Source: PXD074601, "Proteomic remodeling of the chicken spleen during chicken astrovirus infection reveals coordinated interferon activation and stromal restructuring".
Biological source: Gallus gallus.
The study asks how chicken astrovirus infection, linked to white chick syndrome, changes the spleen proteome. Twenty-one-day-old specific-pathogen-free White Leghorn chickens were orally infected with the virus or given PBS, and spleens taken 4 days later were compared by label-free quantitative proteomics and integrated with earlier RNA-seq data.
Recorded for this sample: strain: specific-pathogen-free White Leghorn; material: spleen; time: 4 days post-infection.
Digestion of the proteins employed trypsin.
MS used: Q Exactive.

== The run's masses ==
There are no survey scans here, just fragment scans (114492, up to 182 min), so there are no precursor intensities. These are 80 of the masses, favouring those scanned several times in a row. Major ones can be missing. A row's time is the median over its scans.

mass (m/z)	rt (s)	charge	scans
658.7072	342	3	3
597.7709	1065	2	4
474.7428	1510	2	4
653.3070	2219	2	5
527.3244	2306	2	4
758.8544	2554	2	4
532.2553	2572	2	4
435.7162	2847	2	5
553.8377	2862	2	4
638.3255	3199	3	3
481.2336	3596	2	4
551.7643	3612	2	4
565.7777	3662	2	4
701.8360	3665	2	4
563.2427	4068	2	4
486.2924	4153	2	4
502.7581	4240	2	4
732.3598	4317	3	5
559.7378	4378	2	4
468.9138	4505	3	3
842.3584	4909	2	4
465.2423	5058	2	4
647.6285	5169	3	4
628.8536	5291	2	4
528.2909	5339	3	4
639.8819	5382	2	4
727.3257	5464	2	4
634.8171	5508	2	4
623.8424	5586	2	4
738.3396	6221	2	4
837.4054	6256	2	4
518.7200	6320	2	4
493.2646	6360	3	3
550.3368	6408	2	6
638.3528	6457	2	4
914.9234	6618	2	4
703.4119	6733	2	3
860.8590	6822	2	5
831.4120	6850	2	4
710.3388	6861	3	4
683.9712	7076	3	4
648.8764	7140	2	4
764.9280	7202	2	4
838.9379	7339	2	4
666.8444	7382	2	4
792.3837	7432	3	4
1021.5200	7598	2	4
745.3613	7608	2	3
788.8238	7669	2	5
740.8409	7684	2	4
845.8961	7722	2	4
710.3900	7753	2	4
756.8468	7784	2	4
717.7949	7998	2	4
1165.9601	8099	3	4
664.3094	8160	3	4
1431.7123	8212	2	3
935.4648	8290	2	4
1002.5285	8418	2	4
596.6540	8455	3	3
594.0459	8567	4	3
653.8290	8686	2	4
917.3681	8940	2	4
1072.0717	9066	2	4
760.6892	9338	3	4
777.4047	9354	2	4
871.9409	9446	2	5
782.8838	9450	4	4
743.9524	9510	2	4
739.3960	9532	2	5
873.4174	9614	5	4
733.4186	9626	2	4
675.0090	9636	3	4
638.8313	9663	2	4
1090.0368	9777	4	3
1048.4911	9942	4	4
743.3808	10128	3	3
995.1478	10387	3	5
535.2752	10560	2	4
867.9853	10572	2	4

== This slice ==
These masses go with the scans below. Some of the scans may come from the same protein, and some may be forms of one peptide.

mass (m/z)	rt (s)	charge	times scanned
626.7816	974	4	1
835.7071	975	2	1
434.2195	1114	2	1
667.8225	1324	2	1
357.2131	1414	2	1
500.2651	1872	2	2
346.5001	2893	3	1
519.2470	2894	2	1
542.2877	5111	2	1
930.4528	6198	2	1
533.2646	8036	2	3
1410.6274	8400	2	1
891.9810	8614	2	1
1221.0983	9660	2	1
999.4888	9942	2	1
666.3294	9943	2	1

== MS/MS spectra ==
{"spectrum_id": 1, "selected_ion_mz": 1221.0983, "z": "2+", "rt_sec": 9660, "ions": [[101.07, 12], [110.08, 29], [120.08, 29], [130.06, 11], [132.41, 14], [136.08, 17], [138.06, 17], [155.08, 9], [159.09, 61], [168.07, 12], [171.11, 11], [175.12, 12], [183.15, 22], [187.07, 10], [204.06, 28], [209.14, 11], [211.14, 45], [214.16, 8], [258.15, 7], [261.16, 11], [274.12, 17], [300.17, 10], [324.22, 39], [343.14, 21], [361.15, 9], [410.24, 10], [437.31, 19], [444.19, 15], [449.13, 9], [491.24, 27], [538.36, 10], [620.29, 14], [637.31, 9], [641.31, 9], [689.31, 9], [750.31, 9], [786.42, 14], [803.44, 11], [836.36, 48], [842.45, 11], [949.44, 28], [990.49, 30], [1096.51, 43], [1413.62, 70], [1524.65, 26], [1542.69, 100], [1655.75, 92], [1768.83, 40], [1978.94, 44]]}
Labelled peaks: 491.24 = y4; 620.29 = y5 +E; 836.36 = y7 +SE; 949.44 = y8 +L; 1096.51 = y9 +F; 1413.62 = y12 +TSE; 1542.69 = y13 +E; 1655.75 = y14 +L; 1768.83 = y15 +L; 1978.94 = y17 +PL; 274.12 = b2 +WS; 361.15 = b3 +S; 1524.65 = y13-H2O; 343.14 = b3-H2O; 444.19 = b4-H2O; 183.15 = PL-CO internal; 211.14 = PL internal; 261.16 = FL internal; 324.22 = PLL internal; 437.31 = PLLL internal; 101.07 = immonium Q; 120.08 = immonium F; 159.09 = immonium W
Candidate: WSSTPLLLETSEFLSEESQEK with an M+1 precursor
How sure: 99%
From: UDP-glucose ceramide glucosyltransferase-like 1 (UGGT1, A0A8V1A016)

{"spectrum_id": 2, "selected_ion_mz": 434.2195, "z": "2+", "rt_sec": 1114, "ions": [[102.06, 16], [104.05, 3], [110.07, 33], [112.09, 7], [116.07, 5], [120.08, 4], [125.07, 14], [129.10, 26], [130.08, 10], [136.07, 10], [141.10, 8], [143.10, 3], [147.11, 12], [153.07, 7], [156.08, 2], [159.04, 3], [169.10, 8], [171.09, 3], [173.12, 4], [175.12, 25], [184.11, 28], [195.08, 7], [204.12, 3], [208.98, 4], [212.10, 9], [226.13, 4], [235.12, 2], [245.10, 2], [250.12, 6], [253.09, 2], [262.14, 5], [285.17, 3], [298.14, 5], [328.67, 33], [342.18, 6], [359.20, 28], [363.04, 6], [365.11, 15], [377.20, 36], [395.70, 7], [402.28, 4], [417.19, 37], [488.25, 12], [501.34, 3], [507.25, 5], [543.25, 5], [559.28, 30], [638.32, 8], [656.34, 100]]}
Labelled peaks: 175.12 = y1 +R; 359.20 = y3 +PS; 488.25 = y4 +E; 559.28 = y5 +A; 656.34 = y6 +P; 328.67 = y6++; 377.20 = y7++ +P; 212.10 = b2 +NP; 342.18 = y3-NH3; 638.32 = y6-H2O; 184.11 = a2; 169.10 = PA internal; 298.14 = PAE internal; 102.06 = immonium E; 112.09 = immonium R-NH3
Candidate: NPPAEPSR
How sure: 99%
From: procollagen galactosyltransferase (COLGALT1, A0A8V1AI52)

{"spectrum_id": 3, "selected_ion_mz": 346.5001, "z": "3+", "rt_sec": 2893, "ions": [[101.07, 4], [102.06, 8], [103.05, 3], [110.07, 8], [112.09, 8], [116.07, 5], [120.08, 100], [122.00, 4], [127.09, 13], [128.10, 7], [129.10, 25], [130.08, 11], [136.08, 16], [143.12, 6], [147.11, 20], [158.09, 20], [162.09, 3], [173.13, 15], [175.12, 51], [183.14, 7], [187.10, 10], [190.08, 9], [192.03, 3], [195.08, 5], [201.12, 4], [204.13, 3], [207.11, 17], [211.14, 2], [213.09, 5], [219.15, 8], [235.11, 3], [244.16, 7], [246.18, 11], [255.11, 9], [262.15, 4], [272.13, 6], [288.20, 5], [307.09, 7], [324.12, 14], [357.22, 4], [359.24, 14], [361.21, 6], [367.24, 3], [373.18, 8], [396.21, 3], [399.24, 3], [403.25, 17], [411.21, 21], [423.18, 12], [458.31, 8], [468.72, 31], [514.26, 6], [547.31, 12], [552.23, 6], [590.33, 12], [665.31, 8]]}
Labelled peaks: 175.12 = y1 +R; 324.12 = y2 +C[+45.9877]; 423.18 = y3 +V; 552.23 = y4 +E; 665.31 = y5 +L; 411.21 = y6++ +R; 468.72 = y7++ +D; 373.18 = b3 +TDR; 158.09 = y1-NH3; 307.09 = y2-NH3; 514.26 = DRLE internal; 102.06 = immonium E; 112.09 = immonium R-NH3
Candidate: TDRLEVC[+45.9877]R
How sure: 99%
From: Muscleblind-like protein 1 (MBNL1, Q5ZKW9)

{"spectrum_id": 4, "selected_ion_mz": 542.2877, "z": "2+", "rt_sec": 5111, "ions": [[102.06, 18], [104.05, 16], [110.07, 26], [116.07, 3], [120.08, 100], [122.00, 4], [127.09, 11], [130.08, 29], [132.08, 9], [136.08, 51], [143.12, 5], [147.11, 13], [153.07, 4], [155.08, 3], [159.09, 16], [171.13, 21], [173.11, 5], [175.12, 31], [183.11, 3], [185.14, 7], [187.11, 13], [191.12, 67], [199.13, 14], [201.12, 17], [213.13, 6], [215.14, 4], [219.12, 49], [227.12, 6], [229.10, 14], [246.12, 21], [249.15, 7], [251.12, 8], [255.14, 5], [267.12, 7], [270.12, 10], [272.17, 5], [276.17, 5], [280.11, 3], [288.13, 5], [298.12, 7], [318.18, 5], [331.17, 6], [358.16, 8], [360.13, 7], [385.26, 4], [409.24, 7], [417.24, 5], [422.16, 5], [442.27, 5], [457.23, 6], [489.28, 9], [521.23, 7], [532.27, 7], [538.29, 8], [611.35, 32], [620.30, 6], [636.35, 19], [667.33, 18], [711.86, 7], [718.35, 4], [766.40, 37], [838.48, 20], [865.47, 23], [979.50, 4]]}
Labelled peaks: 175.12 = y1 +R; 272.17 = y2 +P; 385.26 = y3 +I; 611.35 = y5 +PE; 838.48 = y7 +NL; 360.13 = b3 +NMN; 255.14 = y2-NH3; 102.06 = immonium E; 104.05 = immonium M
Candidate: NMNLPEIPR
How sure: 70%
From: Adaptor related protein complex 3 sigma 1 subunit (AP3S1, A0A8V0XVU4), if the peptide is right

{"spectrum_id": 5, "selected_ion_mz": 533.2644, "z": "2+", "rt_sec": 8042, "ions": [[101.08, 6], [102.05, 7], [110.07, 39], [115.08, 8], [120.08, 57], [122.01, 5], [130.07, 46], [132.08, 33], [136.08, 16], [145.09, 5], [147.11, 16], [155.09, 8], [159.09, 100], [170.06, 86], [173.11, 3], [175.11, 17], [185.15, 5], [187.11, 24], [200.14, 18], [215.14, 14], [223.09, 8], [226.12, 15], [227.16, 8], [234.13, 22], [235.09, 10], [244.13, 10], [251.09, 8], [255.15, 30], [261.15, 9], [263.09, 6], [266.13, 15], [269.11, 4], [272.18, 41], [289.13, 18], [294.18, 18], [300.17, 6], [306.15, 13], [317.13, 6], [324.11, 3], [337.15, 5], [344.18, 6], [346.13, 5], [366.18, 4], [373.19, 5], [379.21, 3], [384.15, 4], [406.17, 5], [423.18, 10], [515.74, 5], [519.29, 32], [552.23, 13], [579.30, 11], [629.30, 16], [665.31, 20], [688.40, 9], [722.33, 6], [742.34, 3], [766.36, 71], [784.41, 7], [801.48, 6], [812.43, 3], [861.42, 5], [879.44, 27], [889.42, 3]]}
Labelled peaks: 324.11 = y2 +C[+45.9877]R; 423.18 = y3 +V; 552.23 = y4 +E; 665.31 = y5 +L; 766.36 = y6 +T; 879.44 = y7 +L; 300.17 = b2 +WL; 861.42 = y7-H2O; 272.18 = a2; 344.18 = TLE internal; 102.05 = immonium E; 159.09 = immonium W
Candidate: WLTLEVC[+45.9877]R
How sure: 99%
From: Muscleblind-like protein 1 (MBNL1, Q5ZKW9)

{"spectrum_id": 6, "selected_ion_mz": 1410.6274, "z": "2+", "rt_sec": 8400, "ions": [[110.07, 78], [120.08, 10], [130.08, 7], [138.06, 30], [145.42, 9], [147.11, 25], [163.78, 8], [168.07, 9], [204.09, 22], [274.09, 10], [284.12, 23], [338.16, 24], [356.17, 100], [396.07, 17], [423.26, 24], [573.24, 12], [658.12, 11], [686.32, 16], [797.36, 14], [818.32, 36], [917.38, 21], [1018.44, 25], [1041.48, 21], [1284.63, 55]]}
Labelled peaks: 147.11 = y1 +K; 423.26 = y3 +YI; 818.32 = y6 +C[+45.9877]MD; 1018.44 = y8 +TV; 356.17 = b3 +FAH; 797.36 = b8; 1041.48 = b10 +MI; 338.16 = b3-H2O; 284.12 = PAD internal; 396.07 = C[+45.9877]MD internal; 573.24 = PADSAM internal; 110.07 = immonium H; 120.08 = immonium F
Candidate: FAHPADSAMIDTNDNTVTVC[+45.9877]MDYIK with an M+2 precursor
How sure: 85%
From: Muscleblind-like protein 1 (MBNL1, Q5ZKW9)

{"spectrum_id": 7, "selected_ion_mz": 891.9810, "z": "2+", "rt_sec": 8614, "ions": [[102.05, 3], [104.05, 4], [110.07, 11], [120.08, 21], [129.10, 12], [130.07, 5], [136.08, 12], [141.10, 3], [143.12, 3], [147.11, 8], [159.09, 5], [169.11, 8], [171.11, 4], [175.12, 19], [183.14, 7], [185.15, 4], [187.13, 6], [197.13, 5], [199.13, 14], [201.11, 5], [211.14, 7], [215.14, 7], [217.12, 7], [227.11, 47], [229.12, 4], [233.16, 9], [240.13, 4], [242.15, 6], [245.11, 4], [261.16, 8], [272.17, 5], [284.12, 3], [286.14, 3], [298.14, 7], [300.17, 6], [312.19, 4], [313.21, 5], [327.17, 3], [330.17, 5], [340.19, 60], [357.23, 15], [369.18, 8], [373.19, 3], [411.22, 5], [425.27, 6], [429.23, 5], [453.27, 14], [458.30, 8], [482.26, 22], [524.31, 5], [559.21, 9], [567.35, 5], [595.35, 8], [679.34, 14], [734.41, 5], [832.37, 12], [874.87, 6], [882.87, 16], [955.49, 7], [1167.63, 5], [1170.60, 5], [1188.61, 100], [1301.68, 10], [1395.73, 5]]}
Labelled peaks: 147.11 = y1 +K; 458.30 = y4 +TPL; 734.41 = y6 +FE; 1188.61 = y10; 240.13 = b3 +AAP; 369.18 = b4 +E; 482.26 = b5 +L; 595.35 = b6 +I; 1170.60 = y10-H2O; 567.35 = a6; 298.14 = APE internal; 312.19 = TPL internal; 340.19 = PEL internal; 411.22 = APEL internal; 453.27 = PELI internal; 102.05 = immonium E; 120.08 = immonium F
Candidate: AAPELIPIEDFETPLK
How sure: 90%
From: Large ribosomal subunit protein mL40 (MRPL40, A0A8V0ZZP5)

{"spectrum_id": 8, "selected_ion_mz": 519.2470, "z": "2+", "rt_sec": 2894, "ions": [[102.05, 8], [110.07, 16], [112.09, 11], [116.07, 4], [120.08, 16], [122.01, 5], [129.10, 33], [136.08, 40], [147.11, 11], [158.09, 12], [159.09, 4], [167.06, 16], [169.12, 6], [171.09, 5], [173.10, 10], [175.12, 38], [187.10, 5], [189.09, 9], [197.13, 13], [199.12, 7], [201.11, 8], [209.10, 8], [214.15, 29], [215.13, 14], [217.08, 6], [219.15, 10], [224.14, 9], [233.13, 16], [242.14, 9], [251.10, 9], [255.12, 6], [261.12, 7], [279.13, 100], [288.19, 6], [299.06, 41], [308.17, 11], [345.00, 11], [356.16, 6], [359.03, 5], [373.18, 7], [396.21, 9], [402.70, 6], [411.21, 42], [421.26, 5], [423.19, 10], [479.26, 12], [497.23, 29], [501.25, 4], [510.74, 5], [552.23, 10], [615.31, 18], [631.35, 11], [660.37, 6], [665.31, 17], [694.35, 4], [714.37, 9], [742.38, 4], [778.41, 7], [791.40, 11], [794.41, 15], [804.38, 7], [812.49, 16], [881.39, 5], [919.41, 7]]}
Same neutral mass as scan 3, at another charge and at about the same time. Recurring here: that scan's b3, y1, y3, y4, y5 and y6++.
Labelled peaks: 175.12 = y1 +R; 423.19 = y3 +VC[+45.9877]; 552.23 = y4 +E; 665.31 = y5 +L; 411.21 = y6++ +R; 217.08 = b2 +TD; 373.18 = b3 +R; 615.31 = b5 +LE; 714.37 = b6 +V; 158.09 = y1-NH3; 804.38 = y6-NH3; 402.70 = y6-NH3++; 919.41 = y7-NH3; 356.16 = b3-NH3; 510.74 = parent-NH3++; 102.05 = immonium E; 112.09 = immonium R-NH3
Candidate: TDRLEVC[+45.9877]R
How sure: 99%
From: Muscleblind-like protein 1 (MBNL1, Q5ZKW9)

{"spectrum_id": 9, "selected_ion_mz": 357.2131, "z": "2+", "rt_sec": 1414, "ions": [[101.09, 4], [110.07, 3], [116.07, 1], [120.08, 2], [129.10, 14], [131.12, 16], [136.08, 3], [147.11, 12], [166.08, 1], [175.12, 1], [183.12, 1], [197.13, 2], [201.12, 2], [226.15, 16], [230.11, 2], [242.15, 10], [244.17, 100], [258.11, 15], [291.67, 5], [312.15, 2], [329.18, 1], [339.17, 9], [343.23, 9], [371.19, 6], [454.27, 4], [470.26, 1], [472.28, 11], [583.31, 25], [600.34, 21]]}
Labelled peaks: 147.11 = y1 +K; 244.17 = y2 +P; 600.34 = y6; 201.12 = b2 +LS; 470.26 = b5 +APT; 129.10 = y1-H2O; 226.15 = y2-H2O; 583.31 = y6-NH3; 291.67 = y6-H2O++
Candidate: LSAPTPK
How sure: 35%
Alternatives: IEGLGPK (prob. 5%)
Another sequence also explains some of the peaks.
From: PDZ domain containing 8 (PDZD8, A0A8V0ZPH0), if the peptide is right

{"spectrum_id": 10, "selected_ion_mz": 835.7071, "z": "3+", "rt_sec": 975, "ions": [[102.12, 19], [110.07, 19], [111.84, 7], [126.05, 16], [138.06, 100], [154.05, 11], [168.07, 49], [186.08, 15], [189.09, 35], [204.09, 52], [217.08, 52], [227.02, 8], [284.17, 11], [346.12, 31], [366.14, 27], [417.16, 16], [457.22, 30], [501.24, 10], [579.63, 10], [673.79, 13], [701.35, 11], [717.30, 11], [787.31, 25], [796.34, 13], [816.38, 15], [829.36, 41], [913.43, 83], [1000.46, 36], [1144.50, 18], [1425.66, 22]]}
Labelled peaks: 284.17 = y2 +HK; 701.35 = y6; 816.38 = y7 +D; 913.43 = y8 +P; 457.22 = y8++; 1000.46 = y9 +S; 1144.50 = y21++; 217.08 = b2 +SE; 346.12 = b3 +E; 417.16 = b4 +A; 673.79 = b12++; 717.30 = b13++ +S; 796.34 = b15++ +AS; 189.09 = a2; 829.36 = parent-H2O+++; 110.07 = immonium H
Candidate: SEEAEKDKEGNESASPDTTSQHK with an M+1 precursor
How sure: 90%
From: PHD finger protein 3 (PHF3, A0A8V0X5R8)

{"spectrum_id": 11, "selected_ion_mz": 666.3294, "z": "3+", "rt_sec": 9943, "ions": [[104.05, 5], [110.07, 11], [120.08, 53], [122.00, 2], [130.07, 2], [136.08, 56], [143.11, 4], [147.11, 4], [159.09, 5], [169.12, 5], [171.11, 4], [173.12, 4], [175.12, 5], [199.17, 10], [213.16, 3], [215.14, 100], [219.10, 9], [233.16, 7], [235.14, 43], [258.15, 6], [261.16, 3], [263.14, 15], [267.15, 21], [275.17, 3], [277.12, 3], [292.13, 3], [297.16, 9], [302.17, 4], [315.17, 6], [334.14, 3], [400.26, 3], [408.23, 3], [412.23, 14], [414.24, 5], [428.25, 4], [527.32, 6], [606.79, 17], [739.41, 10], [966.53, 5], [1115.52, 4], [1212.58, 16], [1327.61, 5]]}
Labelled peaks: 147.11 = y1 +K; 275.17 = y2 +Q; 412.23 = y3 +H; 739.41 = y6 +DLV; 966.53 = y8 +NI; 1115.52 = y9 +C[+45.9877]; 1212.58 = y10 +P; 606.79 = y10++; 1327.61 = y11 +D; 263.14 = b2 +YV; 258.15 = y2-NH3; 235.14 = a2; 213.16 = LV internal; 233.16 = FL-CO internal; 261.16 = FL internal; 408.23 = FFL internal; 110.07 = immonium H; 120.08 = immonium F; 136.08 = immonium Y
Candidate: YVFFLDPC[+45.9877]NIDLVHQK
How sure: 99%
From: Choline transporter-like protein (SLC44A1, A0A8V0YMY4)

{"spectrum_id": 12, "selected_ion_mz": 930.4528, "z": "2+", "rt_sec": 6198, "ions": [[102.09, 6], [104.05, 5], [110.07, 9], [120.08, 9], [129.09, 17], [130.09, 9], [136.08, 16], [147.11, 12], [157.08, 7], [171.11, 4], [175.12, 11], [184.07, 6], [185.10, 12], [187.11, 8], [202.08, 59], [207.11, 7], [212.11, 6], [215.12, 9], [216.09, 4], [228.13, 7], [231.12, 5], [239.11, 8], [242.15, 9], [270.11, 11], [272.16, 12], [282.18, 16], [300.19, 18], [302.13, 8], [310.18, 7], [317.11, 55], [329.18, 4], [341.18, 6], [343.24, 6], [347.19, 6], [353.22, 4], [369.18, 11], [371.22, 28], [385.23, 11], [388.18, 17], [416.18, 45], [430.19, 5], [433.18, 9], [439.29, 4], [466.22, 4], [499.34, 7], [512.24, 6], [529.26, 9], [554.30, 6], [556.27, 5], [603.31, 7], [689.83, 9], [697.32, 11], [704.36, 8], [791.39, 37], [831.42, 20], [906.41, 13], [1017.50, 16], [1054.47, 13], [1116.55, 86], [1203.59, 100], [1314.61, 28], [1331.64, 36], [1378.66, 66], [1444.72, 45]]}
Labelled peaks: 603.31 = y5; 704.36 = y6 +T; 791.39 = y7 +S; 906.41 = y8 +D; 1116.55 = y10 +PL; 1203.59 = y11 +S; 1331.64 = y12 +Q; 1444.72 = y13 +L; 202.08 = b2 +NS; 317.11 = b3 +D; 416.18 = b4 +V; 529.26 = b5 +L; 1314.61 = y12-NH3; 184.07 = b2-H2O; 512.24 = b5-NH3; 388.18 = a4; 242.15 = LQ internal; 302.13 = SDV internal; 329.18 = LQS internal
Candidate: NSDVLQSPLDSTARDEL
How sure: 99%
From: procollagen galactosyltransferase (COLGALT1, A0A8V1AI52)
Probably co-isolated: MVSDINNAWGGLEQAEK [z=2] - 147.11 = y1; 231.12 = b2; 347.19 = y3; 433.18 = b4; 831.42 = y8; 1017.50 = y9

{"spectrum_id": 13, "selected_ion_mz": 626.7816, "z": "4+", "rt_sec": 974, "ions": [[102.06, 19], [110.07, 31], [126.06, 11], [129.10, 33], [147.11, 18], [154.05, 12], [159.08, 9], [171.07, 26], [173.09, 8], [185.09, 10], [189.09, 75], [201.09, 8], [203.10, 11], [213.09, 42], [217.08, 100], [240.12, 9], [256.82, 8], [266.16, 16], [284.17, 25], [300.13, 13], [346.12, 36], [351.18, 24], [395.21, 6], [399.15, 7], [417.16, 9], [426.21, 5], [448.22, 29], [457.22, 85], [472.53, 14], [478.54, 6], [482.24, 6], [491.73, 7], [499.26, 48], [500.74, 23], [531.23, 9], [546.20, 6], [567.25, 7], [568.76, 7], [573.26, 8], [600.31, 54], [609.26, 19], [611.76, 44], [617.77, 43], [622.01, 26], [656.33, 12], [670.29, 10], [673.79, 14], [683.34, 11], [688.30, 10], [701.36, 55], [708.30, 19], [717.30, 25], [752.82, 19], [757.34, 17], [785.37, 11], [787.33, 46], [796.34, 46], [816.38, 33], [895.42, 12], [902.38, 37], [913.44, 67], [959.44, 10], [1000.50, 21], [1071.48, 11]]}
Labelled peaks: 147.11 = y1 +K; 284.17 = y2 +H; 499.26 = y4 +SQ; 600.31 = y5 +T; 701.36 = y6 +T; 351.18 = y6++; 816.38 = y7 +D; 913.44 = y8 +P; 457.22 = y8++; 500.74 = y9++ +S; 217.08 = b2 +SE; 346.12 = b3 +E; 417.16 = b4 +A; 546.20 = b5 +E; 609.26 = b11++; 673.79 = b12++ +E; 717.30 = b13++ +S; 478.54 = b13+++; 752.82 = b14++ +A; 796.34 = b15++ +S; 531.23 = b15+++; 902.38 = b17++ +PD; 266.16 = y2-H2O; 395.21 = y3-NH3; 482.24 = y4-NH3; 683.34 = y6-H2O; 895.42 = y8-H2O; 448.22 = y8-H2O++; 491.73 = y9-H2O++; 1071.48 = y20-NH3++; 399.15 = b4-H2O; 708.30 = b13-H2O++; 787.33 = b15-H2O++; 189.09 = a2; 159.08 = SA internal; 173.09 = EA-CO internal; 185.09 = SP internal; 201.09 = EA internal; 203.10 = TT internal; 213.09 = PD internal; 102.06 = immonium E; 110.07 = immonium H
Candidate: SEEAEKDKEGNESASPDTTSQHK
How sure: 99%
From: PHD finger protein 3 (PHF3, A0A8V0X5R8)

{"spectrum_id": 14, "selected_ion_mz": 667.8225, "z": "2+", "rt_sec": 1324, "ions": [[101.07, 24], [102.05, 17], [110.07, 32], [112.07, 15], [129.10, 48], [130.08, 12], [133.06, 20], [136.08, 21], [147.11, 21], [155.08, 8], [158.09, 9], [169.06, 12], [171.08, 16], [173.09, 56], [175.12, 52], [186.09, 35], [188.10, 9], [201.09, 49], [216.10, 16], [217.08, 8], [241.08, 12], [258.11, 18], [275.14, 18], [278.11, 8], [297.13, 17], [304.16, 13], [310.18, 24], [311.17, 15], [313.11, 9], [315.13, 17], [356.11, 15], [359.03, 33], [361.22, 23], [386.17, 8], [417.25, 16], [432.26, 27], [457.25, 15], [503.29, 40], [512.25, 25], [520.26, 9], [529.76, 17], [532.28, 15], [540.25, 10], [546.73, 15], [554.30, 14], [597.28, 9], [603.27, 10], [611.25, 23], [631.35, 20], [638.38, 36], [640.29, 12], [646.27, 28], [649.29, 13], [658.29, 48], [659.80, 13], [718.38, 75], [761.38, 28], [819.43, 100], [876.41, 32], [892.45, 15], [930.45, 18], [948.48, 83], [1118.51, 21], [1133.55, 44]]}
Labelled peaks: 175.12 = y1 +R; 361.22 = y3 +SV; 432.26 = y4 +A; 503.29 = y5 +A; 631.35 = y6 +Q; 718.38 = y7 +S; 819.43 = y8 +T; 948.48 = y9 +E; 1133.55 = y11 +GQ; 201.09 = b2 +AE; 258.11 = b3 +G; 386.17 = b4 +Q; 158.09 = y1-NH3; 930.45 = y9-H2O; 529.76 = y10-H2O++; 173.09 = a2; 186.09 = GQ internal; 188.10 = SQ-CO internal; 216.10 = SQ internal; 315.13 = EGQ internal; 101.07 = immonium Q; 102.05 = immonium E
Candidate: AEGQETSQAASVR with an M+1 precursor
How sure: 99%
From: PDZ domain containing 8 (PDZD8, A0A8V0ZPH0)

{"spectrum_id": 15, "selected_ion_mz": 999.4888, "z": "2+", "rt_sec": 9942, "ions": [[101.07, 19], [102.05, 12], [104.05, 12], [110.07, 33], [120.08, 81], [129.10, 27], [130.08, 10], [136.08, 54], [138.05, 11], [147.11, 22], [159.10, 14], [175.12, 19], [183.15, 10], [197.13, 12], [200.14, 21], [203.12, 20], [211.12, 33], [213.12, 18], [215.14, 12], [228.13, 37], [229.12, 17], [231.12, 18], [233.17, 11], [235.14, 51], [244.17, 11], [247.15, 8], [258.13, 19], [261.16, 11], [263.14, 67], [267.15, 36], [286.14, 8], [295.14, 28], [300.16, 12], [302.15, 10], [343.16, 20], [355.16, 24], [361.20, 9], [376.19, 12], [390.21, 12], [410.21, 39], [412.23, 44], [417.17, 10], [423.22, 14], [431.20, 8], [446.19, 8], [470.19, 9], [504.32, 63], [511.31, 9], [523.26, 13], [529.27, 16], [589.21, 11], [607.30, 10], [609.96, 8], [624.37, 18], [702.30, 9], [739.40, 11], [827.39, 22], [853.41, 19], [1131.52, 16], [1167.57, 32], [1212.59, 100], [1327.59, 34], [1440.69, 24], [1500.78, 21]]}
Labelled peaks: 147.11 = y1 +K; 412.23 = y3 +HQ; 511.31 = y4 +V; 624.37 = y5 +L; 739.40 = y6 +D; 1212.59 = y10; 1327.59 = y11 +D; 1440.69 = y12 +L; 263.14 = b2 +YV; 410.21 = b3 +F; 129.10 = y1-H2O; 853.41 = b14-NH3++; 235.14 = a2; 200.14 = NI-CO internal; 228.13 = NI internal; 233.17 = FL-CO internal; 247.15 = VF internal; 261.16 = FL internal; 267.15 = FF-CO internal; 295.14 = FF internal; 343.16 = NID internal; 376.19 = FLD internal; 523.26 = FFLD internal; 589.21 = PC[+45.9877]NID internal; 702.30 = PC[+45.9877]NIDL internal; 101.07 = immonium Q; 110.07 = immonium H; 120.08 = immonium F; 136.08 = immonium Y
Candidate: YVFFLDPC[+45.9877]NIDLVHQK with an M+1 precursor
How sure: 99%
From: Choline transporter-like protein (SLC44A1, A0A8V0YMY4)

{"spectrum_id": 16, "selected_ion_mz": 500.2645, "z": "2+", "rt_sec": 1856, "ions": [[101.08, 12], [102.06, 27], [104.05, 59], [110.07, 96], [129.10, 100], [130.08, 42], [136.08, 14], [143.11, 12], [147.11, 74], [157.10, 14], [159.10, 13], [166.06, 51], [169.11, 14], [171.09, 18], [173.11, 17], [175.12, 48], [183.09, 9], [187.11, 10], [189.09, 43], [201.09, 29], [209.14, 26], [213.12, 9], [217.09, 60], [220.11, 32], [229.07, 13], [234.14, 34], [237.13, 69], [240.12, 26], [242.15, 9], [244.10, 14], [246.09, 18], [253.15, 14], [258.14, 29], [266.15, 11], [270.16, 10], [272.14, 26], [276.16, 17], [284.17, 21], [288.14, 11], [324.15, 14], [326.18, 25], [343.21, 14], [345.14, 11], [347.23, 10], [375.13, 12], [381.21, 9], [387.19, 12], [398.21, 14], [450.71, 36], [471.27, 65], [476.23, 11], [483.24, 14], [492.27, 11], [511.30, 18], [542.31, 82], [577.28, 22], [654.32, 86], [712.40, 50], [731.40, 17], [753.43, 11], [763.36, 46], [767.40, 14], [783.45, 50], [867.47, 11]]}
Labelled peaks: 175.12 = y1 +R; 343.21 = y3 +PA; 471.27 = y5 +GA; 542.31 = y6 +A; 712.40 = y8 +GL; 783.45 = y9 +A; 217.09 = b2 +SE; 345.14 = b4 +AG; 326.18 = y3-NH3; 189.09 = a2; 242.15 = AGL internal; 102.06 = immonium E
Candidate: SEAGLAGAPAR
How sure: 99%
From: Adaptor related protein complex 3 sigma 1 subunit (AP3S1, A0A8V0XVU4)

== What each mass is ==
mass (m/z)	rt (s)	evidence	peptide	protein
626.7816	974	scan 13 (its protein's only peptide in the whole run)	SEEAEKDKEGNESASPDTTSQHK	PHF3 (rests on one peptide)
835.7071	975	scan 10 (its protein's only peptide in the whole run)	SEEAEKDKEGNESASPDTTSQHK with an M+1 precursor	PHF3 (rests on one peptide)
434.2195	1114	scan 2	NPPAEPSR	COLGALT1
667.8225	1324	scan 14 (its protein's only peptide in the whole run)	AEGQETSQAASVR with an M+1 precursor	PDZD8 (rests on one peptide)
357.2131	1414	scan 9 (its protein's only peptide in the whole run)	LSAPTPK (only a guess)	PDZD8, if the peptide is right (rests on one peptide)
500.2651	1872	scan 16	SEAGLAGAPAR	AP3S1
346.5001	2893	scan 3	TDRLEVC[+45.9877]R	MBNL1
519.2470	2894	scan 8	TDRLEVC[+45.9877]R	MBNL1
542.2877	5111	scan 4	NMNLPEIPR (uncertain)	AP3S1, if the peptide is right
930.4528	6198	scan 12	NSDVLQSPLDSTARDEL	COLGALT1
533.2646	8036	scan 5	WLTLEVC[+45.9877]R	MBNL1
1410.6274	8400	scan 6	FAHPADSAMIDTNDNTVTVC[+45.9877]MDYIK with an M+2 precursor	MBNL1
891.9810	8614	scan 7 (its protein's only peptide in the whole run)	AAPELIPIEDFETPLK	MRPL40 (rests on one peptide)
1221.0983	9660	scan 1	WSSTPLLLETSEFLSEESQEK with an M+1 precursor	UGGT1
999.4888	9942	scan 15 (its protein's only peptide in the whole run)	YVFFLDPC[+45.9877]NIDLVHQK with an M+1 precursor	SLC44A1 (rests on one peptide)
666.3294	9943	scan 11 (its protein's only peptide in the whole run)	YVFFLDPC[+45.9877]NIDLVHQK	SLC44A1 (rests on one peptide)

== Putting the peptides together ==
- Scans 2 and 12: 2 peptides of procollagen galactosyltransferase (COLGALT1, A0A8V1AI52). These scans cover residues 290-297 and 577-593 of its 593 residues.
- Scans 3, 5, 6 and 8: 3 peptides of Muscleblind-like protein 1 (MBNL1, Q5ZKW9). These scans cover residues 13-20, 178-185 and 201-225 of its 369 residues.